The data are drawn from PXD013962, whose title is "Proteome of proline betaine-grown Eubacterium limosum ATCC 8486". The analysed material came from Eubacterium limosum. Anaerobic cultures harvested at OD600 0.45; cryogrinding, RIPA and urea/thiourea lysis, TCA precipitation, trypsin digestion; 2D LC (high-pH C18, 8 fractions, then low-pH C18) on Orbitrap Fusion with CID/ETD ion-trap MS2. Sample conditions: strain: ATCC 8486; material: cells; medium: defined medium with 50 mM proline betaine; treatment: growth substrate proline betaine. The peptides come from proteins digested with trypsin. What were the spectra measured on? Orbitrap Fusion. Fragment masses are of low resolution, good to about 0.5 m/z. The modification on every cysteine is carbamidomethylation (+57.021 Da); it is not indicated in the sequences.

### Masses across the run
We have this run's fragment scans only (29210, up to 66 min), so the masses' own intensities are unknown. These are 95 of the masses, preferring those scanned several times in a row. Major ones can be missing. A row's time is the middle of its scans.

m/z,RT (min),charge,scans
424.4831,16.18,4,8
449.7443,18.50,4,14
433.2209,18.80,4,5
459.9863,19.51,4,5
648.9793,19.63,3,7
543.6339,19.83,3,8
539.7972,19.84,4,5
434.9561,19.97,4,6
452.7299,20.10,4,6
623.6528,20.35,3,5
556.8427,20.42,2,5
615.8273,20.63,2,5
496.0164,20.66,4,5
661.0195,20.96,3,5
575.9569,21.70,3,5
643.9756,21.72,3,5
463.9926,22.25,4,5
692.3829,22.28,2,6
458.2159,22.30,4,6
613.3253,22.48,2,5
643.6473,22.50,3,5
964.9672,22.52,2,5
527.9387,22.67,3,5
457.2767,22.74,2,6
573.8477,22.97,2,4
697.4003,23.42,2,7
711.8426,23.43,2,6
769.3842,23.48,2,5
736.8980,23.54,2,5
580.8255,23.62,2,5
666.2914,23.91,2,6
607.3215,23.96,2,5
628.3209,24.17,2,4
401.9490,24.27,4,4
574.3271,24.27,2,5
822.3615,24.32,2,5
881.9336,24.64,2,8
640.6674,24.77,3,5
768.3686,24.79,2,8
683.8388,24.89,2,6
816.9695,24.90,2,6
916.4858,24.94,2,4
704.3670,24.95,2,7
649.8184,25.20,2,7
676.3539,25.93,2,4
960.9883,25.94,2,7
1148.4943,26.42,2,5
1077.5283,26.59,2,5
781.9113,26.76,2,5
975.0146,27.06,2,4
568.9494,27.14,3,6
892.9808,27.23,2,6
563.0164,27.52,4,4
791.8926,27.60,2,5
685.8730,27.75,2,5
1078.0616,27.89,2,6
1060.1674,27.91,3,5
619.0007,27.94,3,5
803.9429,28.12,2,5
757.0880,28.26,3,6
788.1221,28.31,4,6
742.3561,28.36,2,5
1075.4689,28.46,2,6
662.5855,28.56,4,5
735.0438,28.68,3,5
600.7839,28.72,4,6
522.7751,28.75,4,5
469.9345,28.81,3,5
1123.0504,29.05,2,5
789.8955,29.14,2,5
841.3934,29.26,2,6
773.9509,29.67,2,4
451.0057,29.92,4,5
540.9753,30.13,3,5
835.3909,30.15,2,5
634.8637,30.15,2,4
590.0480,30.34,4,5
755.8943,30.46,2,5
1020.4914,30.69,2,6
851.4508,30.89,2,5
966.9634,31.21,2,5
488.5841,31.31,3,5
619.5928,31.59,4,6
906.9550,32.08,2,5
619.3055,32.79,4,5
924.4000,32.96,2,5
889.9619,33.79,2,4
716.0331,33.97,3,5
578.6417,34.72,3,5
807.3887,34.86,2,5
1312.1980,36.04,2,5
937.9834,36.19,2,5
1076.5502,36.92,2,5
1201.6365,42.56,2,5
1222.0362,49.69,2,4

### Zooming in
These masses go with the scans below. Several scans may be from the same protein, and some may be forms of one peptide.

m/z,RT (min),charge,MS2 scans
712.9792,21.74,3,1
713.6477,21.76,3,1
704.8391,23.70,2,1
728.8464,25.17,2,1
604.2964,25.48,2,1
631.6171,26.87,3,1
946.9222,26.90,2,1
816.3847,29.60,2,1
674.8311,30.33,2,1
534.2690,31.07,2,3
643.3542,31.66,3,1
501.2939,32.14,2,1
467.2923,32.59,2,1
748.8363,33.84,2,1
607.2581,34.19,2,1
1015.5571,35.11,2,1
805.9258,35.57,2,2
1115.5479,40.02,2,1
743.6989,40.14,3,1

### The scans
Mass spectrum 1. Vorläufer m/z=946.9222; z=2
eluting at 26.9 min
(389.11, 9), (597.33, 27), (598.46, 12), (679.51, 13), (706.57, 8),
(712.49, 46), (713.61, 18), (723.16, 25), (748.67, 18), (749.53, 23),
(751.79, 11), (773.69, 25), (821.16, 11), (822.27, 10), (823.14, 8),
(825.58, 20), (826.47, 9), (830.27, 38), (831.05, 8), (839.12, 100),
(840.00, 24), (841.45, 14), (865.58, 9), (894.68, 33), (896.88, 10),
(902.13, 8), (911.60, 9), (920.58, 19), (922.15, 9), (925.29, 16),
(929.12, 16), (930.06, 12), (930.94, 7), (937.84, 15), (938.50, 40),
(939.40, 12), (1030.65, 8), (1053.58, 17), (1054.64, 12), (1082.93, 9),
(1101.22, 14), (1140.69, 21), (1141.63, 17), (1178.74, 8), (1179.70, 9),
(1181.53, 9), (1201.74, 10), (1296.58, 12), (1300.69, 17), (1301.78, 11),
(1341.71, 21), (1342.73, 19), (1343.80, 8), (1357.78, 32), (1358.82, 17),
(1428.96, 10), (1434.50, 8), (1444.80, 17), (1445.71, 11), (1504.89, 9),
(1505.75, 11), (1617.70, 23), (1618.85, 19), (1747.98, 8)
Best match: TDMTSGCSDLIDHAIEK
P(correct): 0.99
Source protein: Dipeptidase (B2M23_18215, A0AAC9W4N5)
Explained peaks:
(389.11, 9) y3, (597.33, 27) y5, (598.46, 12) y5 13C, (679.51, 13) y12++, (706.57, 8) ?,
(712.49, 46) y6, (713.61, 18) y6 13C, (723.16, 25) y13++, (748.67, 18) ?, (749.53, 23) ?,
(751.79, 11) ?, (773.69, 25) y14++, (821.16, 11) ?, (822.27, 10) ?, (823.14, 8) ?,
(825.58, 20) y7, (826.47, 9) y7 13C, (830.27, 38) y15-H2O++, (831.05, 8) ?, (839.12, 100) y15++,
(840.00, 24) ?, (841.45, 14) ?, (865.58, 9) ?, (894.68, 33) ?, (896.88, 10) ?,
(902.13, 8) ?, (911.60, 9) ?, (920.58, 19) y8-H2O, (922.15, 9) ?, (925.29, 16) ?,
(929.12, 16) ?, (930.06, 12) ?, (930.94, 7) ?, (937.84, 15) precursor-H2O++, (938.50, 40) ?,
(939.40, 12) ?, (1030.65, 8) ?, (1053.58, 17) y9, (1054.64, 12) y9 13C, (1082.93, 9) ?,
(1101.22, 14) ?, (1140.69, 21) y10, (1141.63, 17) y10 13C, (1178.74, 8) ?, (1179.70, 9) ?,
(1181.53, 9) b11, (1201.74, 10) ?, (1296.58, 12) b12, (1300.69, 17) y11, (1301.78, 11) y11 13C,
(1341.71, 21) ?, (1342.73, 19) ?, (1343.80, 8) ?, (1357.78, 32) y12, (1358.82, 17) y12 13C,
(1428.96, 10) ?, (1434.50, 8) ?, (1444.80, 17) y13, (1445.71, 11) y13 13C, (1504.89, 9) ?,
(1505.75, 11) ?, (1617.70, 23) b15, (1618.85, 19) b15 13C, (1747.98, 8) ?

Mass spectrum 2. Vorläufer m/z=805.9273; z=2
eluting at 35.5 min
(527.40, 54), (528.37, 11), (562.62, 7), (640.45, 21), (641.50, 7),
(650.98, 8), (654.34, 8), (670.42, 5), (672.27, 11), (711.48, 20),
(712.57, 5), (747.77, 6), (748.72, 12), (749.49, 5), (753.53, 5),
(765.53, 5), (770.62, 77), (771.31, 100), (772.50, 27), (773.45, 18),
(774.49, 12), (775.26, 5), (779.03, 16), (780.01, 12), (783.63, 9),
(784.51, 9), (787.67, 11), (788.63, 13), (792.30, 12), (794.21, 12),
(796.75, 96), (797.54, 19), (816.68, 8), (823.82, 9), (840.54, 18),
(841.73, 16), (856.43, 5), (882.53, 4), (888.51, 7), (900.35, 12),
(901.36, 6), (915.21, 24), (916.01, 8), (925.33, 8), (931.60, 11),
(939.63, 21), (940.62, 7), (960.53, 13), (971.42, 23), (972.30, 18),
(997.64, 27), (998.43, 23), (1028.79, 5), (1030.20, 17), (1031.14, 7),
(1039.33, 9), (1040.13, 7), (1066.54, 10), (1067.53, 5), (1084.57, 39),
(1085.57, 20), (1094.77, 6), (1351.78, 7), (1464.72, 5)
Best match: FYETMVEALPGIIK
P(correct): 0.99
Source protein: tRNA (Adenosine(37)-N6)-threonylcarbamoyltransferase complex dimerization subunit type 1 TsaB (B2M23_12755, A0AAC9QVM6)
Explained peaks:
(527.40, 54) y5, (528.37, 11) y5 13C, (562.62, 7) ?, (640.45, 21) y6, (641.50, 7) y6 13C,
(650.98, 8) y12++, (654.34, 8) b5-H2O, (670.42, 5) ?, (672.27, 11) b5, (711.48, 20) y7,
(712.57, 5) y7 13C, (747.77, 6) ?, (748.72, 12) ?, (749.49, 5) ?, (753.53, 5) ?,
(765.53, 5) ?, (770.62, 77) ?, (771.31, 100) b6, (772.50, 27) b6 13C, (773.45, 18) ?,
(774.49, 12) ?, (775.26, 5) ?, (779.03, 16) ?, (780.01, 12) ?, (783.63, 9) ?,
(784.51, 9) ?, (787.67, 11) ?, (788.63, 13) ?, (792.30, 12) ?, (794.21, 12) ?,
(796.75, 96) precursor-H2O++, (797.54, 19) ?, (816.68, 8) ?, (823.82, 9) ?, (840.54, 18) y8,
(841.73, 16) ?, (856.43, 5) ?, (882.53, 4) ?, (888.51, 7) ?, (900.35, 12) b7,
(901.36, 6) b7 13C, (915.21, 24) ?, (916.01, 8) ?, (925.33, 8) ?, (931.60, 11) ?,
(939.63, 21) y9, (940.62, 7) y9 13C, (960.53, 13) ?, (971.42, 23) b8, (972.30, 18) b8 13C,
(997.64, 27) ?, (998.43, 23) ?, (1028.79, 5) ?, (1030.20, 17) ?, (1031.14, 7) ?,
(1039.33, 9) ?, (1040.13, 7) ?, (1066.54, 10) b9-H2O, (1067.53, 5) ?, (1084.57, 39) b9,
(1085.57, 20) b9 13C, (1094.77, 6) ?, (1351.78, 7) b12, (1464.72, 5) b13

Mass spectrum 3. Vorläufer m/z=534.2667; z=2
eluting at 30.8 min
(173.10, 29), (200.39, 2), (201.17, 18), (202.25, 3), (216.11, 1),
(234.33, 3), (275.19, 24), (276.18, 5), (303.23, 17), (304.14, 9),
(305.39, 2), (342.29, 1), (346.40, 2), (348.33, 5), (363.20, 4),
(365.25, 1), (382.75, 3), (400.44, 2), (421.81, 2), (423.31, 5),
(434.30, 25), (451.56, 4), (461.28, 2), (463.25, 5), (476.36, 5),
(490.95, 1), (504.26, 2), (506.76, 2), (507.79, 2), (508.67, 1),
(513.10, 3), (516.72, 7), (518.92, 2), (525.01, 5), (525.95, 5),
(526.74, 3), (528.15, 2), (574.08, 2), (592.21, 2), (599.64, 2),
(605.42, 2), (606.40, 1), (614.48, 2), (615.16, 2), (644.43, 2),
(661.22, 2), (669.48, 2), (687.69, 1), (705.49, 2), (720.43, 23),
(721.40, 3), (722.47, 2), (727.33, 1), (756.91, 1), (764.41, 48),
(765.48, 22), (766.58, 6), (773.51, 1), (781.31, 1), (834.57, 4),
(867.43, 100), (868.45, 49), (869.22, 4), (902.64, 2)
Best match: SLFDELESK
P(correct): 0.99
Source protein: Dipeptidase (B2M23_18215, A0AAC9W4N5)
Explained peaks:
(173.10, 29) a2, (200.39, 2) ?, (201.17, 18) b2, (202.25, 3) ?, (216.11, 1) ?,
(234.33, 3) y2, (275.19, 24) ?, (276.18, 5) ?, (303.23, 17) y5++, (304.14, 9) ?,
(305.39, 2) ?, (342.29, 1) ?, (346.40, 2) ?, (348.33, 5) b3, (363.20, 4) y3,
(365.25, 1) ?, (382.75, 3) ?, (400.44, 2) ?, (421.81, 2) ?, (423.31, 5) ?,
(434.30, 25) y7++, (451.56, 4) ?, (461.28, 2) ?, (463.25, 5) b4, (476.36, 5) y4,
(490.95, 1) ?, (504.26, 2) ?, (506.76, 2) ?, (507.79, 2) ?, (508.67, 1) ?,
(513.10, 3) ?, (516.72, 7) ?, (518.92, 2) ?, (525.01, 5) ?, (525.95, 5) ?,
(526.74, 3) ?, (528.15, 2) ?, (574.08, 2) ?, (592.21, 2) b5, (599.64, 2) ?,
(605.42, 2) y5, (606.40, 1) ?, (614.48, 2) ?, (615.16, 2) ?, (644.43, 2) ?,
(661.22, 2) ?, (669.48, 2) ?, (687.69, 1) ?, (705.49, 2) b6, (720.43, 23) y6,
(721.40, 3) y6 13C, (722.47, 2) ?, (727.33, 1) ?, (756.91, 1) ?, (764.41, 48) ?,
(765.48, 22) ?, (766.58, 6) ?, (773.51, 1) ?, (781.31, 1) ?, (834.57, 4) b7,
(867.43, 100) y7, (868.45, 49) y7 13C, (869.22, 4) ?, (902.64, 2) ?

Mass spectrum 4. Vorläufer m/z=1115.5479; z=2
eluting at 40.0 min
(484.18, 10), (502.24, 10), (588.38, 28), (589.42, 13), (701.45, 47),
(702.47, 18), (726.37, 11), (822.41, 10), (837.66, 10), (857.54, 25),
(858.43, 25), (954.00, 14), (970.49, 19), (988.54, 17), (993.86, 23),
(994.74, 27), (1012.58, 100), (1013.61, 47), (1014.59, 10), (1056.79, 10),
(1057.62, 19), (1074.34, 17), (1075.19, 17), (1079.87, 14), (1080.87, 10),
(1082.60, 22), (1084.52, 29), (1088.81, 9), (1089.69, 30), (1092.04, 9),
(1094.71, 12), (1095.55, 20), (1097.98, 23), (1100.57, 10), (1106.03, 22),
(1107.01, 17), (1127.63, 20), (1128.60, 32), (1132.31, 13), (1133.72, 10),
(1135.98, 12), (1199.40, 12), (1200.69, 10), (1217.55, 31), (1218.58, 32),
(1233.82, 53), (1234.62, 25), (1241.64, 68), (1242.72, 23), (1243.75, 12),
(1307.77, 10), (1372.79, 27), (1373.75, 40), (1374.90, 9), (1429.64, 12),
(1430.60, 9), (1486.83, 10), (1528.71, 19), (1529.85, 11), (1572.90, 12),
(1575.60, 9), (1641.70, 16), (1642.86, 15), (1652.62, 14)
Best match: EILGEDSLMNDPDVLNWIR at M+1
P(correct): 0.99
Source protein: histidine kinase (B2M23_11920, A0AAC9QV17)
Explained peaks:
(484.18, 10) ?, (502.24, 10) ?, (588.38, 28) y4, (589.42, 13) y4 13C, (701.45, 47) y5,
(702.47, 18) y5 13C, (726.37, 11) b7-H2O, (822.41, 10) ?, (837.66, 10) ?, (857.54, 25) b8,
(858.43, 25) ?, (954.00, 14) ?, (970.49, 19) b9-H2O, (988.54, 17) b9, (993.86, 23) ?,
(994.74, 27) ?, (1012.58, 100) y8, (1013.61, 47) y8 13C, (1014.59, 10) ?, (1056.79, 10) ?,
(1057.62, 19) ?, (1074.34, 17) ?, (1075.19, 17) ?, (1079.87, 14) ?, (1080.87, 10) ?,
(1082.60, 22) ?, (1084.52, 29) b10-H2O, (1088.81, 9) ?, (1089.69, 30) ?, (1092.04, 9) ?,
(1094.71, 12) ?, (1095.55, 20) ?, (1097.98, 23) ?, (1100.57, 10) ?, (1106.03, 22) precursor-H2O++,
(1107.01, 17) ?, (1127.63, 20) y9, (1128.60, 32) ?, (1132.31, 13) ?, (1133.72, 10) ?,
(1135.98, 12) ?, (1199.40, 12) ?, (1200.69, 10) ?, (1217.55, 31) b11, (1218.58, 32) ?,
(1233.82, 53) ?, (1234.62, 25) ?, (1241.64, 68) y10, (1242.72, 23) y10 13C, (1243.75, 12) ?,
(1307.77, 10) ?, (1372.79, 27) y11, (1373.75, 40) ?, (1374.90, 9) ?, (1429.64, 12) b13,
(1430.60, 9) b13 13C, (1486.83, 10) ?, (1528.71, 19) b14, (1529.85, 11) b14 13C, (1572.90, 12) y13,
(1575.60, 9) ?, (1641.70, 16) b15, (1642.86, 15) b15 13C, (1652.62, 14) ?

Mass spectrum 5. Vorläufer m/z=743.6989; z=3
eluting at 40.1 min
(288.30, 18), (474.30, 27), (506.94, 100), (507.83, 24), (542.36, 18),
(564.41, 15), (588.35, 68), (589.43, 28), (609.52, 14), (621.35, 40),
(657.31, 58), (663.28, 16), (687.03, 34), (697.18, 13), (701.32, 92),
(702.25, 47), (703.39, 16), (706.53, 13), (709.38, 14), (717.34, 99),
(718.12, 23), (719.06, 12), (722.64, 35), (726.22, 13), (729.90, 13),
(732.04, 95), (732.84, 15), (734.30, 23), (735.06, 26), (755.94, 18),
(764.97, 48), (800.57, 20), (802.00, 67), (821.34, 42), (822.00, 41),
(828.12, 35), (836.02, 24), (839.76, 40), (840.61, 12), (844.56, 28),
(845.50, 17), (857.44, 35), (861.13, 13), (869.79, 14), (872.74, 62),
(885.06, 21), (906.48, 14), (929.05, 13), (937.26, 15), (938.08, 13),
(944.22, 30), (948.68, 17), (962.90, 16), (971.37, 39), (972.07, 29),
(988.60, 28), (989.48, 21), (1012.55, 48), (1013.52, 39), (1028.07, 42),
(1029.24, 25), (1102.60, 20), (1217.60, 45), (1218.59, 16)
Best match: EILGEDSLMNDPDVLNWIR
P(correct): 0.99
Source protein: histidine kinase (B2M23_11920, A0AAC9QV17)
Explained peaks:
(288.30, 18) y2, (474.30, 27) y3, (506.94, 100) y8++, (507.83, 24) ?, (542.36, 18) b5,
(564.41, 15) y9++, (588.35, 68) y4, (589.43, 28) y4 13C, (609.52, 14) b11++, (621.35, 40) y10++,
(657.31, 58) b6, (663.28, 16) ?, (687.03, 34) y11++, (697.18, 13) ?, (701.32, 92) y5,
(702.25, 47) y5 13C, (703.39, 16) ?, (706.53, 13) b13-H2O++, (709.38, 14) ?, (717.34, 99) ?,
(718.12, 23) ?, (719.06, 12) ?, (722.64, 35) ?, (726.22, 13) ?, (729.90, 13) ?,
(732.04, 95) ?, (732.84, 15) ?, (734.30, 23) ?, (735.06, 26) ?, (755.94, 18) b14-H2O++,
(764.97, 48) b14++, (800.57, 20) y6, (802.00, 67) ?, (821.34, 42) b15++, (822.00, 41) ?,
(828.12, 35) ?, (836.02, 24) ?, (839.76, 40) ?, (840.61, 12) ?, (844.56, 28) y14++,
(845.50, 17) ?, (857.44, 35) b8, (861.13, 13) ?, (869.79, 14) ?, (872.74, 62) ?,
(885.06, 21) ?, (906.48, 14) ?, (929.05, 13) ?, (937.26, 15) ?, (938.08, 13) ?,
(944.22, 30) ?, (948.68, 17) ?, (962.90, 16) ?, (971.37, 39) b17++, (972.07, 29) ?,
(988.60, 28) b9, (989.48, 21) b9 13C, (1012.55, 48) y8, (1013.52, 39) y8 13C, (1028.07, 42) b18++,
(1029.24, 25) ?, (1102.60, 20) b10, (1217.60, 45) b11, (1218.59, 16) b11 13C

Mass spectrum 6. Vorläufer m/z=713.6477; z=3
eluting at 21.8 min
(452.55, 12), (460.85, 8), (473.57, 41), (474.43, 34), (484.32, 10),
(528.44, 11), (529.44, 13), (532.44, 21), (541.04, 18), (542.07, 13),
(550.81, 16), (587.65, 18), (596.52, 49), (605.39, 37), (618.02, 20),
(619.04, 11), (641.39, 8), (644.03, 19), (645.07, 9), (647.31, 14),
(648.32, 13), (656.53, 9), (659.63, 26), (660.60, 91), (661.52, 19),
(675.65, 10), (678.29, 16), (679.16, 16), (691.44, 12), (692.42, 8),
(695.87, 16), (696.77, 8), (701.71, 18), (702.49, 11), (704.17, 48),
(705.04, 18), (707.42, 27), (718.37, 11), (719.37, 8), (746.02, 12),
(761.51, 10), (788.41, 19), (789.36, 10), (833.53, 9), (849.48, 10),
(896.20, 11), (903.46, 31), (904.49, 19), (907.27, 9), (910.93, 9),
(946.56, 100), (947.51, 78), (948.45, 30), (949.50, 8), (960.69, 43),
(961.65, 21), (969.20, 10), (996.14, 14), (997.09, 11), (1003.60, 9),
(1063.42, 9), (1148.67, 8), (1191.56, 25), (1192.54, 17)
Best match: NSDRPAFDCQPMAYHEAK at M+2
P(correct): 0.99
Source protein: Dipeptidase (B2M23_18215, A0AAC9W4N5)
Explained peaks:
(452.55, 12) ?, (460.85, 8) ?, (473.57, 41) ?, (474.43, 34) ?, (484.32, 10) y4,
(528.44, 11) ?, (529.44, 13) ?, (532.44, 21) b9++, (541.04, 18) ?, (542.07, 13) ?,
(550.81, 16) ?, (587.65, 18) ?, (596.52, 49) b10++, (605.39, 37) ?, (618.02, 20) y10++,
(619.04, 11) ?, (641.39, 8) b6, (644.03, 19) ?, (645.07, 9) ?, (647.31, 14) y5,
(648.32, 13) ?, (656.53, 9) ?, (659.63, 26) ?, (660.60, 91) ?, (661.52, 19) ?,
(675.65, 10) y11++, (678.29, 16) ?, (679.16, 16) ?, (691.44, 12) ?, (692.42, 8) ?,
(695.87, 16) ?, (696.77, 8) ?, (701.71, 18) ?, (702.49, 11) ?, (704.17, 48) ?,
(705.04, 18) ?, (707.42, 27) ?, (718.37, 11) y6, (719.37, 8) ?, (746.02, 12) b13++,
(761.51, 10) ?, (788.41, 19) b7, (789.36, 10) b7 13C, (833.53, 9) ?, (849.48, 10) y7,
(896.20, 11) b15++, (903.46, 31) b8, (904.49, 19) b8 13C, (907.27, 9) ?, (910.93, 9) y15++,
(946.56, 100) y8, (947.51, 78) ?, (948.45, 30) ?, (949.50, 8) ?, (960.69, 43) b16++,
(961.65, 21) ?, (969.20, 10) ?, (996.14, 14) b17++, (997.09, 11) ?, (1003.60, 9) ?,
(1063.42, 9) b9, (1148.67, 8) ?, (1191.56, 25) b10, (1192.54, 17) b10 13C

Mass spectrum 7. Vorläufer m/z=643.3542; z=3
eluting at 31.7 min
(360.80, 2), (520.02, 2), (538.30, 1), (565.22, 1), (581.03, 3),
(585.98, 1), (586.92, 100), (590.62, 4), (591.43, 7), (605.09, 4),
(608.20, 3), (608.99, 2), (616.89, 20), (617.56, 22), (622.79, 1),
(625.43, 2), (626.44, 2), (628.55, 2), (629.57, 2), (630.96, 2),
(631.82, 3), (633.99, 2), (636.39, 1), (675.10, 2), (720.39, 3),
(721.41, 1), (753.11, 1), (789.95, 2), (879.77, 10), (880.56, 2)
Best match: GIPADKLPSITDPFVTTR
P(correct): 0.60
Next best: another sequence or form 0.40
Source protein: histidine kinase (B2M23_11920, A0AAC9QV17), if the peptide is right
Explained peaks:
(360.80, 2) y6++, (520.02, 2) ?, (538.30, 1) ?, (565.22, 1) ?, (581.03, 3) ?,
(585.98, 1) ?, (586.92, 100) y16+++, (590.62, 4) ?, (591.43, 7) ?, (605.09, 4) b12++,
(608.20, 3) ?, (608.99, 2) ?, (616.89, 20) ?, (617.56, 22) y11++, (622.79, 1) ?,
(625.43, 2) ?, (626.44, 2) ?, (628.55, 2) ?, (629.57, 2) ?, (630.96, 2) ?,
(631.82, 3) ?, (633.99, 2) ?, (636.39, 1) ?, (675.10, 2) ?, (720.39, 3) y6,
(721.41, 1) y6 13C, (753.11, 1) ?, (789.95, 2) ?, (879.77, 10) y16++, (880.56, 2) ?

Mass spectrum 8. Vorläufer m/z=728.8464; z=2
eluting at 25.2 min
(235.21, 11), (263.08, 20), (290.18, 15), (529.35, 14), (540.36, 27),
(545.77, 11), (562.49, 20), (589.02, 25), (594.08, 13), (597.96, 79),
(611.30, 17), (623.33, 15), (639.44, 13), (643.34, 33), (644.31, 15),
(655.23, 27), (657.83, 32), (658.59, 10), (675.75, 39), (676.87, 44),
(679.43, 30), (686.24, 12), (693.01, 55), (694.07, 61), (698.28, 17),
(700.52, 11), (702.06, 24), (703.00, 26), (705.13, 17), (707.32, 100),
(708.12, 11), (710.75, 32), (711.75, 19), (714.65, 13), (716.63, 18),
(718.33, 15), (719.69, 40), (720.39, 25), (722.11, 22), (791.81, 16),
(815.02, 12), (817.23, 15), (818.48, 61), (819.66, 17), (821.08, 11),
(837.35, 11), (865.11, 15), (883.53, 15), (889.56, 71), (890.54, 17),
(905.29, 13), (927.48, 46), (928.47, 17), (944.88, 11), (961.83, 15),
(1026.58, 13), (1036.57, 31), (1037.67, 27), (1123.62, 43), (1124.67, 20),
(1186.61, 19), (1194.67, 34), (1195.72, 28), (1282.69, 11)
Best match: VYASFAYDHIDR
P(correct): 0.99
Source protein: histidine kinase (B2M23_11920, A0AAC9QV17)
Explained peaks:
(235.21, 11) a2, (263.08, 20) b2, (290.18, 15) y2, (529.35, 14) ?, (540.36, 27) y4,
(545.77, 11) ?, (562.49, 20) y9++, (589.02, 25) ?, (594.08, 13) ?, (597.96, 79) y10++,
(611.30, 17) ?, (623.33, 15) ?, (639.44, 13) b6, (643.34, 33) ?, (644.31, 15) ?,
(655.23, 27) ?, (657.83, 32) ?, (658.59, 10) ?, (675.75, 39) ?, (676.87, 44) ?,
(679.43, 30) y11++, (686.24, 12) ?, (693.01, 55) ?, (694.07, 61) ?, (698.28, 17) ?,
(700.52, 11) ?, (702.06, 24) ?, (703.00, 26) ?, (705.13, 17) ?, (707.32, 100) ?,
(708.12, 11) ?, (710.75, 32) ?, (711.75, 19) ?, (714.65, 13) ?, (716.63, 18) ?,
(718.33, 15) ?, (719.69, 40) precursor-H2O++, (720.39, 25) ?, (722.11, 22) ?, (791.81, 16) ?,
(815.02, 12) ?, (817.23, 15) ?, (818.48, 61) y6, (819.66, 17) y6 13C, (821.08, 11) ?,
(837.35, 11) ?, (865.11, 15) ?, (883.53, 15) ?, (889.56, 71) y7, (890.54, 17) y7 13C,
(905.29, 13) ?, (927.48, 46) ?, (928.47, 17) ?, (944.88, 11) ?, (961.83, 15) ?,
(1026.58, 13) a9, (1036.57, 31) y8, (1037.67, 27) ?, (1123.62, 43) y9, (1124.67, 20) y9 13C,
(1186.61, 19) ?, (1194.67, 34) y10, (1195.72, 28) y10 13C, (1282.69, 11) b11

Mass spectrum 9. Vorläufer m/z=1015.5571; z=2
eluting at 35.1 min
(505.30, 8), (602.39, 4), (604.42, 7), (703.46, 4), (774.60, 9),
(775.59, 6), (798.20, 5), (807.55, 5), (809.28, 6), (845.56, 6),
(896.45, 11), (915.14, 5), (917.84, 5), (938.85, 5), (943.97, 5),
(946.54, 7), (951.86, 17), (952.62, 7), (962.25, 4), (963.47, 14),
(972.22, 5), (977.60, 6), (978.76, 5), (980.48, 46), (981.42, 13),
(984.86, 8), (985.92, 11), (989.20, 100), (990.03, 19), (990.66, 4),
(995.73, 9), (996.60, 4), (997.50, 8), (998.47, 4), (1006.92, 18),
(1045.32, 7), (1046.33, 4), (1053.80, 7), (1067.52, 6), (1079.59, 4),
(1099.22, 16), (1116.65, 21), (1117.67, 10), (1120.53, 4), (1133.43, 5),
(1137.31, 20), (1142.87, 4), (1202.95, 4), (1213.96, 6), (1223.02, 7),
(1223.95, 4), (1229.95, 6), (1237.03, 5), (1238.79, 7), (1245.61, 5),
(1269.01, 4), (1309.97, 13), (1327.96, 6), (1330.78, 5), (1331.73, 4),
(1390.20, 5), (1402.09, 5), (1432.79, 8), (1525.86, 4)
Best match: VLTVDTATIVATAAVVDENK
P(correct): 0.99
Source protein: tRNA (Adenosine(37)-N6)-threonylcarbamoyltransferase complex dimerization subunit type 1 TsaB (B2M23_12755, A0AAC9QVM6)
Explained peaks:
(505.30, 8) y4, (602.39, 4) ?, (604.42, 7) y5, (703.46, 4) y6, (774.60, 9) y7,
(775.59, 6) ?, (798.20, 5) ?, (807.55, 5) ?, (809.28, 6) ?, (845.56, 6) y8,
(896.45, 11) b9-H2O, (915.14, 5) ?, (917.84, 5) ?, (938.85, 5) ?, (943.97, 5) ?,
(946.54, 7) y9, (951.86, 17) ?, (952.62, 7) ?, (962.25, 4) ?, (963.47, 14) ?,
(972.22, 5) ?, (977.60, 6) ?, (978.76, 5) ?, (980.48, 46) ?, (981.42, 13) ?,
(984.86, 8) ?, (985.92, 11) ?, (989.20, 100) ?, (990.03, 19) ?, (990.66, 4) ?,
(995.73, 9) b10-H2O, (996.60, 4) b10-H2O 13C, (997.50, 8) ?, (998.47, 4) ?, (1006.92, 18) precursor-H2O++,
(1045.32, 7) ?, (1046.33, 4) ?, (1053.80, 7) ?, (1067.52, 6) ?, (1079.59, 4) ?,
(1099.22, 16) ?, (1116.65, 21) y11, (1117.67, 10) y11 13C, (1120.53, 4) ?, (1133.43, 5) ?,
(1137.31, 20) ?, (1142.87, 4) ?, (1202.95, 4) ?, (1213.96, 6) ?, (1223.02, 7) ?,
(1223.95, 4) ?, (1229.95, 6) ?, (1237.03, 5) ?, (1238.79, 7) b13-H2O, (1245.61, 5) ?,
(1269.01, 4) ?, (1309.97, 13) b14-H2O, (1327.96, 6) b14, (1330.78, 5) y13, (1331.73, 4) y13 13C,
(1390.20, 5) ?, (1402.09, 5) ?, (1432.79, 8) ?, (1525.86, 4) b16

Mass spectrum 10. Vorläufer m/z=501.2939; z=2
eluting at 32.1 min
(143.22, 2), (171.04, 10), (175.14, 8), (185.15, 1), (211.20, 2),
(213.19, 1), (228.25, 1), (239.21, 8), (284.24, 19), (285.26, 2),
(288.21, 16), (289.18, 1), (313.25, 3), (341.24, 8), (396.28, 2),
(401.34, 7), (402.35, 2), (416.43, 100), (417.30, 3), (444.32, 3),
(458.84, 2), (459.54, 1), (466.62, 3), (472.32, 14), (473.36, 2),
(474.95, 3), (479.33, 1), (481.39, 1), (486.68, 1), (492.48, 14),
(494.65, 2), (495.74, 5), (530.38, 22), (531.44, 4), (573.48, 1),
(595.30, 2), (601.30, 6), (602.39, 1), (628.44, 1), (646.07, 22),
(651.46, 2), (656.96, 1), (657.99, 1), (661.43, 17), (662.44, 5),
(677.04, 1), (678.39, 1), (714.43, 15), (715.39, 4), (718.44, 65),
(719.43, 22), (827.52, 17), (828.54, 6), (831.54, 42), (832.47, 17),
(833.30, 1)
Best match: GILGMELIR
P(correct): 0.99
Source protein: Dipeptidase (B2M23_18215, A0AAC9W4N5)
Explained peaks:
(143.22, 2) a2, (171.04, 10) b2, (175.14, 8) y1, (185.15, 1) ?, (211.20, 2) ?,
(213.19, 1) ?, (228.25, 1) ?, (239.21, 8) ?, (284.24, 19) b3, (285.26, 2) ?,
(288.21, 16) y2, (289.18, 1) ?, (313.25, 3) a4, (341.24, 8) b4, (396.28, 2) ?,
(401.34, 7) y3, (402.35, 2) y3 13C, (416.43, 100) y7++, (417.30, 3) ?, (444.32, 3) a5,
(458.84, 2) ?, (459.54, 1) ?, (466.62, 3) ?, (472.32, 14) b5, (473.36, 2) b5 13C,
(474.95, 3) ?, (479.33, 1) ?, (481.39, 1) ?, (486.68, 1) ?, (492.48, 14) precursor-H2O++,
(494.65, 2) ?, (495.74, 5) ?, (530.38, 22) y4, (531.44, 4) y4 13C, (573.48, 1) ?,
(595.30, 2) ?, (601.30, 6) b6, (602.39, 1) b6 13C, (628.44, 1) ?, (646.07, 22) ?,
(651.46, 2) ?, (656.96, 1) ?, (657.99, 1) ?, (661.43, 17) y5, (662.44, 5) y5 13C,
(677.04, 1) ?, (678.39, 1) ?, (714.43, 15) b7, (715.39, 4) b7 13C, (718.44, 65) y6,
(719.43, 22) y6 13C, (827.52, 17) b8, (828.54, 6) b8 13C, (831.54, 42) y7, (832.47, 17) y7 13C,
(833.30, 1) ?

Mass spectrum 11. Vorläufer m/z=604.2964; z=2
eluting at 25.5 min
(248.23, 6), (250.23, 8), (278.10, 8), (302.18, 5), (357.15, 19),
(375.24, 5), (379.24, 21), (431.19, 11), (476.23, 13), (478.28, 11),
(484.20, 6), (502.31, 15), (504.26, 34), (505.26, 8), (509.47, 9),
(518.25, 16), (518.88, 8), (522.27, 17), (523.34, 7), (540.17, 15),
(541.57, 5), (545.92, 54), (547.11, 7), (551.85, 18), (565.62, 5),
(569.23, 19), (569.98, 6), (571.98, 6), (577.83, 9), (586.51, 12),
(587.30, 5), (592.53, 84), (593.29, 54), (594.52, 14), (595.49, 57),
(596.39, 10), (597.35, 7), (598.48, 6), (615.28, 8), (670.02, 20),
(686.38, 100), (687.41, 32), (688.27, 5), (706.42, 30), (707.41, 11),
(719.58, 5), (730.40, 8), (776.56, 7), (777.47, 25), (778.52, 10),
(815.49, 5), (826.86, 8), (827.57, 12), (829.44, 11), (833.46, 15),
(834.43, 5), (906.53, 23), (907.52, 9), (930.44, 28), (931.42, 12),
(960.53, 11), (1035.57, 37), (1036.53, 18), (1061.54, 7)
Best match: TAEEALDVMTK
P(correct): 0.99
Source protein: Dipeptidase (B2M23_18215, A0AAC9W4N5)
Explained peaks:
(248.23, 6) y2, (250.23, 8) ?, (278.10, 8) ?, (302.18, 5) b3, (357.15, 19) ?,
(375.24, 5) ?, (379.24, 21) y3, (431.19, 11) b4, (476.23, 13) ?, (478.28, 11) y4,
(484.20, 6) b5-H2O, (502.31, 15) b5, (504.26, 34) ?, (505.26, 8) ?, (509.47, 9) y9-H2O++,
(518.25, 16) y9++, (518.88, 8) ?, (522.27, 17) ?, (523.34, 7) ?, (540.17, 15) ?,
(541.57, 5) ?, (545.92, 54) ?, (547.11, 7) ?, (551.85, 18) ?, (565.62, 5) ?,
(569.23, 19) ?, (569.98, 6) ?, (571.98, 6) ?, (577.83, 9) ?, (586.51, 12) ?,
(587.30, 5) ?, (592.53, 84) ?, (593.29, 54) ?, (594.52, 14) ?, (595.49, 57) precursor-H2O++,
(596.39, 10) ?, (597.35, 7) ?, (598.48, 6) ?, (615.28, 8) b6, (670.02, 20) ?,
(686.38, 100) ?, (687.41, 32) ?, (688.27, 5) ?, (706.42, 30) y6, (707.41, 11) y6 13C,
(719.58, 5) ?, (730.40, 8) b7, (776.56, 7) ?, (777.47, 25) y7, (778.52, 10) y7 13C,
(815.49, 5) ?, (826.86, 8) ?, (827.57, 12) ?, (829.44, 11) b8, (833.46, 15) ?,
(834.43, 5) ?, (906.53, 23) y8, (907.52, 9) y8 13C, (930.44, 28) ?, (931.42, 12) ?,
(960.53, 11) b9, (1035.57, 37) y9, (1036.53, 18) y9 13C, (1061.54, 7) b10

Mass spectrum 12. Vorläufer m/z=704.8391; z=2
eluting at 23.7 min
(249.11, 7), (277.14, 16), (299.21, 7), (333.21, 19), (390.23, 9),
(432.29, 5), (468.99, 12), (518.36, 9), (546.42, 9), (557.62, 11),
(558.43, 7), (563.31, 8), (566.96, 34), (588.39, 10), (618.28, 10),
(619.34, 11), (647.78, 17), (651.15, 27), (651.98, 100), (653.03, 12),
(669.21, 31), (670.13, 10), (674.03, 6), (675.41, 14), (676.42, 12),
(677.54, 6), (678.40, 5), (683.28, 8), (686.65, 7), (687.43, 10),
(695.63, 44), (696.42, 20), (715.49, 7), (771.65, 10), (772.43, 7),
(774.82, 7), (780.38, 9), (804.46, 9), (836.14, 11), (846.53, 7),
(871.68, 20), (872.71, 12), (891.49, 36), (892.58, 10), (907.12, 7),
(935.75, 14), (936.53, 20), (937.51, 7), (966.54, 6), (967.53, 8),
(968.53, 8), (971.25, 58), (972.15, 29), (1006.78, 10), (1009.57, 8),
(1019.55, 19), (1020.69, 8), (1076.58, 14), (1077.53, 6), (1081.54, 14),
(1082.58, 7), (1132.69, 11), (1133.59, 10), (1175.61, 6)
Best match: FEIQSEENVGTR
P(correct): 0.99
Source protein: histidine kinase (B2M23_11920, A0AAC9QV17)
Explained peaks:
(249.11, 7) a2, (277.14, 16) b2, (299.21, 7) ?, (333.21, 19) y3, (390.23, 9) b3,
(432.29, 5) y4, (468.99, 12) ?, (518.36, 9) b4, (546.42, 9) y5, (557.62, 11) ?,
(558.43, 7) ?, (563.31, 8) ?, (566.96, 34) y10++, (588.39, 10) b5-NH3, (618.28, 10) ?,
(619.34, 11) ?, (647.78, 17) ?, (651.15, 27) ?, (651.98, 100) ?, (653.03, 12) ?,
(669.21, 31) ?, (670.13, 10) ?, (674.03, 6) ?, (675.41, 14) y6, (676.42, 12) ?,
(677.54, 6) ?, (678.40, 5) ?, (683.28, 8) ?, (686.65, 7) ?, (687.43, 10) ?,
(695.63, 44) precursor-H2O++, (696.42, 20) ?, (715.49, 7) ?, (771.65, 10) ?, (772.43, 7) ?,
(774.82, 7) ?, (780.38, 9) ?, (804.46, 9) y7, (836.14, 11) ?, (846.53, 7) b7-NH3,
(871.68, 20) ?, (872.71, 12) ?, (891.49, 36) y8, (892.58, 10) y8 13C, (907.12, 7) ?,
(935.75, 14) ?, (936.53, 20) ?, (937.51, 7) ?, (966.54, 6) ?, (967.53, 8) ?,
(968.53, 8) ?, (971.25, 58) ?, (972.15, 29) ?, (1006.78, 10) ?, (1009.57, 8) ?,
(1019.55, 19) y9, (1020.69, 8) y9 13C, (1076.58, 14) b9, (1077.53, 6) b9 13C, (1081.54, 14) ?,
(1082.58, 7) ?, (1132.69, 11) y10, (1133.59, 10) b10, (1175.61, 6) ?

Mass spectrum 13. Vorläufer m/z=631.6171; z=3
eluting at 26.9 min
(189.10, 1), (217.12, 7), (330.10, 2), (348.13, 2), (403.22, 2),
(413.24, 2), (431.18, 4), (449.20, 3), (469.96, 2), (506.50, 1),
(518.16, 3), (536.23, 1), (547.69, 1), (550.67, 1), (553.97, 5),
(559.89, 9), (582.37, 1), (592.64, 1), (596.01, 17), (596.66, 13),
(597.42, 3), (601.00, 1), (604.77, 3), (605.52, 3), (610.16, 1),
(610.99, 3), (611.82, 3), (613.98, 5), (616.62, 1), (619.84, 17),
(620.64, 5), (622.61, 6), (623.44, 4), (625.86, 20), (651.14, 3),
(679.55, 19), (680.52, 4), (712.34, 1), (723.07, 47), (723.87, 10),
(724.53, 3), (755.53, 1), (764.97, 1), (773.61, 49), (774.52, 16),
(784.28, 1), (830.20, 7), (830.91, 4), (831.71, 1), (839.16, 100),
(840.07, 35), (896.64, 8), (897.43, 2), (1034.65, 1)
Same neutral mass as scan 1, at another charge and at about the same time. The peaks in common include that scan's y12++, y13++, y14++ and y15++.
Best match: TDMTSGCSDLIDHAIEK
P(correct): 0.99
Source protein: Dipeptidase (B2M23_18215, A0AAC9W4N5)
Explained peaks:
(189.10, 1) ?, (217.12, 7) b2, (330.10, 2) ?, (348.13, 2) b3, (403.22, 2) ?,
(413.24, 2) ?, (431.18, 4) b4-H2O, (449.20, 3) b4, (469.96, 2) ?, (506.50, 1) ?,
(518.16, 3) ?, (536.23, 1) ?, (547.69, 1) ?, (550.67, 1) ?, (553.97, 5) ?,
(559.89, 9) y15+++, (582.37, 1) ?, (592.64, 1) ?, (596.01, 17) ?, (596.66, 13) ?,
(597.42, 3) ?, (601.00, 1) ?, (604.77, 3) ?, (605.52, 3) ?, (610.16, 1) ?,
(610.99, 3) ?, (611.82, 3) ?, (613.98, 5) ?, (616.62, 1) ?, (619.84, 17) ?,
(620.64, 5) ?, (622.61, 6) ?, (623.44, 4) ?, (625.86, 20) precursor-H2O+++, (651.14, 3) y11++,
(679.55, 19) y12++, (680.52, 4) ?, (712.34, 1) ?, (723.07, 47) y13++, (723.87, 10) ?,
(724.53, 3) ?, (755.53, 1) ?, (764.97, 1) ?, (773.61, 49) y14++, (774.52, 16) ?,
(784.28, 1) ?, (830.20, 7) ?, (830.91, 4) ?, (831.71, 1) ?, (839.16, 100) y15++,
(840.07, 35) ?, (896.64, 8) y16++, (897.43, 2) ?, (1034.65, 1) ?

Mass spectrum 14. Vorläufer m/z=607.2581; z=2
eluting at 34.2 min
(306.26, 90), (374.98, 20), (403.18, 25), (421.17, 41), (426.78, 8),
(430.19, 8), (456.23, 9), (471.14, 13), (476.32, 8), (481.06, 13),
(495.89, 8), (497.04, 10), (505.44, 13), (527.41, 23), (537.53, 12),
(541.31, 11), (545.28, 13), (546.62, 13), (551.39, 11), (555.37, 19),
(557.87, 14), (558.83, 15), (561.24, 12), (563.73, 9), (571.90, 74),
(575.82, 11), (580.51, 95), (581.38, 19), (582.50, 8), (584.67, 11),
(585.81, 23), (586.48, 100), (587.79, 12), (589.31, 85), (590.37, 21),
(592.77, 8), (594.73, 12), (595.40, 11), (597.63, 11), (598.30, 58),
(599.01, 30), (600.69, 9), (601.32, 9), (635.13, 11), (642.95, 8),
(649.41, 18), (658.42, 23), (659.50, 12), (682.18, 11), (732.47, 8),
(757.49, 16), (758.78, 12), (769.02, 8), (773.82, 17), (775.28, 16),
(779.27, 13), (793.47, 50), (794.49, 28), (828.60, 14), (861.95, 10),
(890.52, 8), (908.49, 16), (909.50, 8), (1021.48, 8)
Best match: EGSFWWDMR
P(correct): 0.99
Source protein: Dipeptidase (B2M23_18215, A0AAC9W4N5)
Explained peaks:
(306.26, 90) y2, (374.98, 20) ?, (403.18, 25) b4-H2O or y3-H2O, (421.17, 41) b4 or y3, (426.78, 8) ?,
(430.19, 8) ?, (456.23, 9) ?, (471.14, 13) ?, (476.32, 8) ?, (481.06, 13) ?,
(495.89, 8) ?, (497.04, 10) ?, (505.44, 13) ?, (527.41, 23) ?, (537.53, 12) ?,
(541.31, 11) ?, (545.28, 13) ?, (546.62, 13) ?, (551.39, 11) ?, (555.37, 19) ?,
(557.87, 14) ?, (558.83, 15) ?, (561.24, 12) ?, (563.73, 9) ?, (571.90, 74) ?,
(575.82, 11) ?, (580.51, 95) ?, (581.38, 19) ?, (582.50, 8) ?, (584.67, 11) ?,
(585.81, 23) ?, (586.48, 100) ?, (587.79, 12) ?, (589.31, 85) b5-H2O, (590.37, 21) ?,
(592.77, 8) ?, (594.73, 12) ?, (595.40, 11) ?, (597.63, 11) ?, (598.30, 58) precursor-H2O++,
(599.01, 30) ?, (600.69, 9) ?, (601.32, 9) ?, (635.13, 11) ?, (642.95, 8) ?,
(649.41, 18) ?, (658.42, 23) ?, (659.50, 12) ?, (682.18, 11) ?, (732.47, 8) ?,
(757.49, 16) ?, (758.78, 12) ?, (769.02, 8) ?, (773.82, 17) ?, (775.28, 16) ?,
(779.27, 13) ?, (793.47, 50) y5, (794.49, 28) y5 13C, (828.60, 14) ?, (861.95, 10) ?,
(890.52, 8) b7-H2O, (908.49, 16) b7, (909.50, 8) b7 13C, (1021.48, 8) b8-H2O

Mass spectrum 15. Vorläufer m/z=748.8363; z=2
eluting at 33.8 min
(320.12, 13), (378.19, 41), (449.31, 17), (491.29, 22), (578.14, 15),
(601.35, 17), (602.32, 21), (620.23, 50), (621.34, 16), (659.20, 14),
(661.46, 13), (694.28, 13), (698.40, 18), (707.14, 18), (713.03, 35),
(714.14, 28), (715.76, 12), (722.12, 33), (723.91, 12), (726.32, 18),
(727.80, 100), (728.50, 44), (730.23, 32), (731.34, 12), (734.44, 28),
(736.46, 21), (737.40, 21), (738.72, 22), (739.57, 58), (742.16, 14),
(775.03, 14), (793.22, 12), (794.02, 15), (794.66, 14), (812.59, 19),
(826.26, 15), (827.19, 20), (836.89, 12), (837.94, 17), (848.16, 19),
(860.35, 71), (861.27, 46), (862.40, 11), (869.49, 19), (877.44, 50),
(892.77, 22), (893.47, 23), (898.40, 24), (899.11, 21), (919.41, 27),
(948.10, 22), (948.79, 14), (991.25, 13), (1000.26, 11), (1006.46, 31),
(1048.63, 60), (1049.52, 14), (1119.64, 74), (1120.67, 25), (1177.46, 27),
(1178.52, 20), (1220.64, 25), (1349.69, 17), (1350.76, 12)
Best match: GYVEEGLEEITEE
P(correct): 0.99
Source protein: histidine kinase (B2M23_11920, A0AAC9QV17)
Explained peaks:
(320.12, 13) b3, (378.19, 41) y3, (449.31, 17) b4, (491.29, 22) y4, (578.14, 15) b5,
(601.35, 17) ?, (602.32, 21) y5-H2O, (620.23, 50) y5, (621.34, 16) y5 13C, (659.20, 14) ?,
(661.46, 13) ?, (694.28, 13) ?, (698.40, 18) ?, (707.14, 18) ?, (713.03, 35) ?,
(714.14, 28) ?, (715.76, 12) ?, (722.12, 33) ?, (723.91, 12) ?, (726.32, 18) ?,
(727.80, 100) ?, (728.50, 44) ?, (730.23, 32) ?, (731.34, 12) ?, (734.44, 28) ?,
(736.46, 21) ?, (737.40, 21) ?, (738.72, 22) ?, (739.57, 58) precursor-H2O++, (742.16, 14) ?,
(775.03, 14) ?, (793.22, 12) ?, (794.02, 15) ?, (794.66, 14) ?, (812.59, 19) ?,
(826.26, 15) ?, (827.19, 20) ?, (836.89, 12) ?, (837.94, 17) ?, (848.16, 19) ?,
(860.35, 71) ?, (861.27, 46) ?, (862.40, 11) ?, (869.49, 19) ?, (877.44, 50) b8,
(892.77, 22) ?, (893.47, 23) ?, (898.40, 24) ?, (899.11, 21) ?, (919.41, 27) y8,
(948.10, 22) ?, (948.79, 14) ?, (991.25, 13) ?, (1000.26, 11) ?, (1006.46, 31) b9,
(1048.63, 60) y9, (1049.52, 14) y9 13C, (1119.64, 74) b10, (1120.67, 25) b10 13C, (1177.46, 27) y10,
(1178.52, 20) y10 13C, (1220.64, 25) b11, (1349.69, 17) b12, (1350.76, 12) b12 13C

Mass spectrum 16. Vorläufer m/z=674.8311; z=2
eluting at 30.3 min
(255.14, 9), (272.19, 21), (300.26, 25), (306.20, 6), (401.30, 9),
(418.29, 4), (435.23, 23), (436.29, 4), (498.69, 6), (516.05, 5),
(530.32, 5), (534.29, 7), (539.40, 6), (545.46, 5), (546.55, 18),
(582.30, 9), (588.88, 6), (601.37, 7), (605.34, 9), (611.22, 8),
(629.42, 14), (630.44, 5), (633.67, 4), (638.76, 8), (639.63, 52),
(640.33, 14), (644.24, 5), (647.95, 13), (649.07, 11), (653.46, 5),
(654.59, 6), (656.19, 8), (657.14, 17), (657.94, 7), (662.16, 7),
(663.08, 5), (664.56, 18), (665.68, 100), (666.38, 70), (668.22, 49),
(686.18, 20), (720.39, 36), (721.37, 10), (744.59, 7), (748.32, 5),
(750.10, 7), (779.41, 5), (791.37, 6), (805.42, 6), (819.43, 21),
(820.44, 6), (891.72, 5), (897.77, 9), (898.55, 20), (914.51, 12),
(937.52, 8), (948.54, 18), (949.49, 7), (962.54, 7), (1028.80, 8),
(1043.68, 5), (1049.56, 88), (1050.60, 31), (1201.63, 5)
Best match: WLTEVDAVEMR
P(correct): 0.99
Source protein: Dipeptidase (B2M23_18215, A0AAC9W4N5)
Explained peaks:
(255.14, 9) ?, (272.19, 21) a2, (300.26, 25) b2, (306.20, 6) y2, (401.30, 9) b3,
(418.29, 4) y3-NH3, (435.23, 23) y3, (436.29, 4) y3 13C, (498.69, 6) ?, (516.05, 5) ?,
(530.32, 5) b4, (534.29, 7) y4, (539.40, 6) ?, (545.46, 5) ?, (546.55, 18) ?,
(582.30, 9) ?, (588.88, 6) ?, (601.37, 7) a5, (605.34, 9) y5, (611.22, 8) ?,
(629.42, 14) b5, (630.44, 5) b5 13C, (633.67, 4) ?, (638.76, 8) ?, (639.63, 52) ?,
(640.33, 14) ?, (644.24, 5) ?, (647.95, 13) ?, (649.07, 11) ?, (653.46, 5) ?,
(654.59, 6) ?, (656.19, 8) ?, (657.14, 17) ?, (657.94, 7) ?, (662.16, 7) ?,
(663.08, 5) ?, (664.56, 18) ?, (665.68, 100) precursor-H2O++, (666.38, 70) ?, (668.22, 49) ?,
(686.18, 20) ?, (720.39, 36) y6, (721.37, 10) y6 13C, (744.59, 7) ?, (748.32, 5) ?,
(750.10, 7) ?, (779.41, 5) ?, (791.37, 6) ?, (805.42, 6) ?, (819.43, 21) y7,
(820.44, 6) y7 13C, (891.72, 5) ?, (897.77, 9) ?, (898.55, 20) ?, (914.51, 12) b8,
(937.52, 8) ?, (948.54, 18) y8, (949.49, 7) y8 13C, (962.54, 7) ?, (1028.80, 8) ?,
(1043.68, 5) b9, (1049.56, 88) y9, (1050.60, 31) y9 13C, (1201.63, 5) ?

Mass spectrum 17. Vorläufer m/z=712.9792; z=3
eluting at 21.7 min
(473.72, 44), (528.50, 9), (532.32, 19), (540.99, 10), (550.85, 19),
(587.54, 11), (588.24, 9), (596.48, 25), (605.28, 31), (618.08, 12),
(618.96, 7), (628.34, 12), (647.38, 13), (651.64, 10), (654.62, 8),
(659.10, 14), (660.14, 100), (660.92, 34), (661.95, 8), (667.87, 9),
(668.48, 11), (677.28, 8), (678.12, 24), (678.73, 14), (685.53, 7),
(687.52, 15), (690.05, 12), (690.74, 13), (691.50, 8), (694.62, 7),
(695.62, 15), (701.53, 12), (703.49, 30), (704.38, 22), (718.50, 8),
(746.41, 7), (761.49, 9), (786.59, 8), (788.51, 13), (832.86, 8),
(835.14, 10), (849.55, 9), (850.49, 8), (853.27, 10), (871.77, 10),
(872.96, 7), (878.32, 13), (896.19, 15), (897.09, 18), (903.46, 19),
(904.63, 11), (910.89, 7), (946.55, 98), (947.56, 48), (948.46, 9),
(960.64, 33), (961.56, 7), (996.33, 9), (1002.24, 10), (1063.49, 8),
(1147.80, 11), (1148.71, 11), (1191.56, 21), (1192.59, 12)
Best match: NSDRPAFDCQPMAYHEAK
P(correct): 0.99
Source protein: Dipeptidase (B2M23_18215, A0AAC9W4N5)
Explained peaks:
(473.72, 44) y8++, (528.50, 9) ?, (532.32, 19) b9++, (540.99, 10) ?, (550.85, 19) ?,
(587.54, 11) ?, (588.24, 9) ?, (596.48, 25) b10++, (605.28, 31) ?, (618.08, 12) y10++,
(618.96, 7) ?, (628.34, 12) ?, (647.38, 13) y5, (651.64, 10) ?, (654.62, 8) ?,
(659.10, 14) ?, (660.14, 100) ?, (660.92, 34) ?, (661.95, 8) ?, (667.87, 9) ?,
(668.48, 11) ?, (677.28, 8) ?, (678.12, 24) ?, (678.73, 14) ?, (685.53, 7) ?,
(687.52, 15) ?, (690.05, 12) ?, (690.74, 13) ?, (691.50, 8) ?, (694.62, 7) ?,
(695.62, 15) ?, (701.53, 12) ?, (703.49, 30) ?, (704.38, 22) ?, (718.50, 8) y6,
(746.41, 7) ?, (761.49, 9) ?, (786.59, 8) ?, (788.51, 13) b7, (832.86, 8) y14++,
(835.14, 10) ?, (849.55, 9) y7, (850.49, 8) ?, (853.27, 10) ?, (871.77, 10) ?,
(872.96, 7) ?, (878.32, 13) ?, (896.19, 15) b15++, (897.09, 18) ?, (903.46, 19) b8,
(904.63, 11) b8 13C, (910.89, 7) y15++, (946.55, 98) y8, (947.56, 48) y8 13C, (948.46, 9) ?,
(960.64, 33) b16++, (961.56, 7) ?, (996.33, 9) ?, (1002.24, 10) ?, (1063.49, 8) b9,
(1147.80, 11) ?, (1148.71, 11) ?, (1191.56, 21) b10, (1192.59, 12) b10 13C

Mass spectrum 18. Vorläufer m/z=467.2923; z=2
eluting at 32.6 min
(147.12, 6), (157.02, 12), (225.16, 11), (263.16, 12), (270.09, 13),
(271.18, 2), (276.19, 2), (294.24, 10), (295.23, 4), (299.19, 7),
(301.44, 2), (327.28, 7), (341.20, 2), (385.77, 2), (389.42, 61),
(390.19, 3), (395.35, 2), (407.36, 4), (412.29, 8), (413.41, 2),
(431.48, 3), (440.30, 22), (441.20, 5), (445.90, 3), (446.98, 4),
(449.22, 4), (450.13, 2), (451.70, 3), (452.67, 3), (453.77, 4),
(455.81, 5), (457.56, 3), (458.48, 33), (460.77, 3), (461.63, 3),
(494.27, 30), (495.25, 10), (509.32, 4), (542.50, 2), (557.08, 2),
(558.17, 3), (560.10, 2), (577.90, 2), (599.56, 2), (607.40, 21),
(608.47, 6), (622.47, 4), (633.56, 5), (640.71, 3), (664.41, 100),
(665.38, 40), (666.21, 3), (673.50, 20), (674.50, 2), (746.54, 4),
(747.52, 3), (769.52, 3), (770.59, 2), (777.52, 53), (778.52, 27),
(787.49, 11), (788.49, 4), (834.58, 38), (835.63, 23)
Best match: VGLGLSLFK
P(correct): 0.99
Source protein: histidine kinase (B2M23_11920, A0AAC9QV17)
Explained peaks:
(147.12, 6) y1, (157.02, 12) b2, (225.16, 11) ?, (263.16, 12) ?, (270.09, 13) b3,
(271.18, 2) ?, (276.19, 2) y2-H2O, (294.24, 10) y2, (295.23, 4) ?, (299.19, 7) a4,
(301.44, 2) ?, (327.28, 7) b4, (341.20, 2) ?, (385.77, 2) ?, (389.42, 61) y7++,
(390.19, 3) ?, (395.35, 2) ?, (407.36, 4) y3, (412.29, 8) a5, (413.41, 2) ?,
(431.48, 3) ?, (440.30, 22) b5, (441.20, 5) b5 13C, (445.90, 3) ?, (446.98, 4) ?,
(449.22, 4) ?, (450.13, 2) ?, (451.70, 3) ?, (452.67, 3) ?, (453.77, 4) ?,
(455.81, 5) ?, (457.56, 3) ?, (458.48, 33) precursor-H2O++, (460.77, 3) ?, (461.63, 3) ?,
(494.27, 30) y4, (495.25, 10) y4 13C, (509.32, 4) b6-H2O, (542.50, 2) ?, (557.08, 2) ?,
(558.17, 3) ?, (560.10, 2) ?, (577.90, 2) ?, (599.56, 2) ?, (607.40, 21) y5,
(608.47, 6) y5 13C, (622.47, 4) b7-H2O, (633.56, 5) ?, (640.71, 3) ?, (664.41, 100) y6,
(665.38, 40) y6 13C, (666.21, 3) ?, (673.50, 20) ?, (674.50, 2) ?, (746.54, 4) ?,
(747.52, 3) ?, (769.52, 3) b8-H2O, (770.59, 2) ?, (777.52, 53) y7, (778.52, 27) y7 13C,
(787.49, 11) b8, (788.49, 4) b8 13C, (834.58, 38) y8, (835.63, 23) y8 13C

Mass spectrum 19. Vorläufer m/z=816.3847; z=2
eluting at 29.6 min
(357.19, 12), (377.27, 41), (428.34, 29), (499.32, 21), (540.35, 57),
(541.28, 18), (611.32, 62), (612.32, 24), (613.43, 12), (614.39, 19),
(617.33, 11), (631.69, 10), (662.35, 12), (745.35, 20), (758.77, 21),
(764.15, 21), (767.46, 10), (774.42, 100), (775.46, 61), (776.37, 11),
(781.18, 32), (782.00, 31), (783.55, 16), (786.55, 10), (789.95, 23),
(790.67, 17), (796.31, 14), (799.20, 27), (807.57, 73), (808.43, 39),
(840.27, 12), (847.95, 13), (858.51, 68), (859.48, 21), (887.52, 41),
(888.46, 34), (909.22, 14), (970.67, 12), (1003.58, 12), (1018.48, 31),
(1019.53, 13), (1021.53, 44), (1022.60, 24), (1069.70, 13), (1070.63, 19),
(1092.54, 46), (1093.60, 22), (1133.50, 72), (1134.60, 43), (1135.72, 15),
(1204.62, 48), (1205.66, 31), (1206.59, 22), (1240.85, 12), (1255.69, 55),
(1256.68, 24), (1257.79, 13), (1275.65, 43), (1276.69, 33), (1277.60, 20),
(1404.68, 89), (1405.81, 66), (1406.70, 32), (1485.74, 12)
Best match: VQEAADMLYAYTEK
P(correct): 0.99
Source protein: Dipeptidase (B2M23_18215, A0AAC9W4N5)
Explained peaks:
(357.19, 12) b3, (377.27, 41) y3, (428.34, 29) b4, (499.32, 21) b5, (540.35, 57) y4,
(541.28, 18) y4 13C, (611.32, 62) y5, (612.32, 24) y5 13C, (613.43, 12) ?, (614.39, 19) b6,
(617.33, 11) ?, (631.69, 10) ?, (662.35, 12) ?, (745.35, 20) b7, (758.77, 21) ?,
(764.15, 21) ?, (767.46, 10) ?, (774.42, 100) y6, (775.46, 61) y6 13C, (776.37, 11) ?,
(781.18, 32) ?, (782.00, 31) ?, (783.55, 16) ?, (786.55, 10) ?, (789.95, 23) ?,
(790.67, 17) ?, (796.31, 14) ?, (799.20, 27) ?, (807.57, 73) precursor-H2O++, (808.43, 39) ?,
(840.27, 12) ?, (847.95, 13) ?, (858.51, 68) b8, (859.48, 21) b8 13C, (887.52, 41) y7,
(888.46, 34) ?, (909.22, 14) ?, (970.67, 12) ?, (1003.58, 12) b9-H2O, (1018.48, 31) y8,
(1019.53, 13) y8 13C, (1021.53, 44) b9, (1022.60, 24) b9 13C, (1069.70, 13) ?, (1070.63, 19) ?,
(1092.54, 46) b10, (1093.60, 22) b10 13C, (1133.50, 72) y9, (1134.60, 43) y9 13C, (1135.72, 15) ?,
(1204.62, 48) y10, (1205.66, 31) y10 13C, (1206.59, 22) ?, (1240.85, 12) ?, (1255.69, 55) b11,
(1256.68, 24) b11 13C, (1257.79, 13) ?, (1275.65, 43) y11, (1276.69, 33) y11 13C, (1277.60, 20) ?,
(1404.68, 89) y12, (1405.81, 66) y12 13C, (1406.70, 32) ?, (1485.74, 12) b13

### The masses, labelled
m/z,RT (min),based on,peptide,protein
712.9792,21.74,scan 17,NSDRPAFDCQPMAYHEAK,Dipeptidase (A0AAC9W4N5)
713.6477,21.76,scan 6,NSDRPAFDCQPMAYHEAK at M+2,Dipeptidase (A0AAC9W4N5)
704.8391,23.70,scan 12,FEIQSEENVGTR,histidine kinase (A0AAC9QV17)
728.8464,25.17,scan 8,VYASFAYDHIDR,histidine kinase (A0AAC9QV17)
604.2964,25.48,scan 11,TAEEALDVMTK,Dipeptidase (A0AAC9W4N5)
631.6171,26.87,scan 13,TDMTSGCSDLIDHAIEK,Dipeptidase (A0AAC9W4N5)
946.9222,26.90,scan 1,TDMTSGCSDLIDHAIEK,Dipeptidase (A0AAC9W4N5)
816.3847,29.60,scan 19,VQEAADMLYAYTEK,Dipeptidase (A0AAC9W4N5)
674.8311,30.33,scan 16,WLTEVDAVEMR,Dipeptidase (A0AAC9W4N5)
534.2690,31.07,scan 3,SLFDELESK,Dipeptidase (A0AAC9W4N5)
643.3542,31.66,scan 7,GIPADKLPSITDPFVTTR (uncertain),"histidine kinase (A0AAC9QV17), if the peptide is right"
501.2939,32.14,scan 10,GILGMELIR,Dipeptidase (A0AAC9W4N5)
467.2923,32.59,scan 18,VGLGLSLFK,histidine kinase (A0AAC9QV17)
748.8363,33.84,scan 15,GYVEEGLEEITEE,histidine kinase (A0AAC9QV17)
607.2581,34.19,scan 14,EGSFWWDMR,Dipeptidase (A0AAC9W4N5)
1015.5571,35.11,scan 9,VLTVDTATIVATAAVVDENK,tRNA (Adenosine(37)-N6)-threonylcarbamoyltransferase complex dimerization subunit type 1 TsaB (A0AAC9QVM6)
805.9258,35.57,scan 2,FYETMVEALPGIIK,tRNA (Adenosine(37)-N6)-threonylcarbamoyltransferase complex dimerization subunit type 1 TsaB (A0AAC9QVM6)
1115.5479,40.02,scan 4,EILGEDSLMNDPDVLNWIR at M+1,histidine kinase (A0AAC9QV17)
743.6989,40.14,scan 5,EILGEDSLMNDPDVLNWIR,histidine kinase (A0AAC9QV17)

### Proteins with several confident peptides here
- Scans 1, 3, 6, 10, 11, 13, 14, 16, 17 and 19: 8 peptides of Dipeptidase (B2M23_18215, A0AAC9W4N5). These scans cover residues 22-39, 111-119, 127-137, 201-217, 380-388, 412-431 and 441-454 of its 472 residues.
- Scans 2 and 9: 2 peptides of tRNA (Adenosine(37)-N6)-threonylcarbamoyltransferase complex dimerization subunit type 1 TsaB (B2M23_12755, A0AAC9QVM6). These scans cover residues 3-22 and 170-183 of its 230 residues.
- Scans 4, 5, 8, 12, 15 and 18: 5 peptides of histidine kinase (B2M23_11920, A0AAC9QV17). These scans cover residues 68-76, 86-109 and 151-182 of its 182 residues. Scan 7 may belong here too.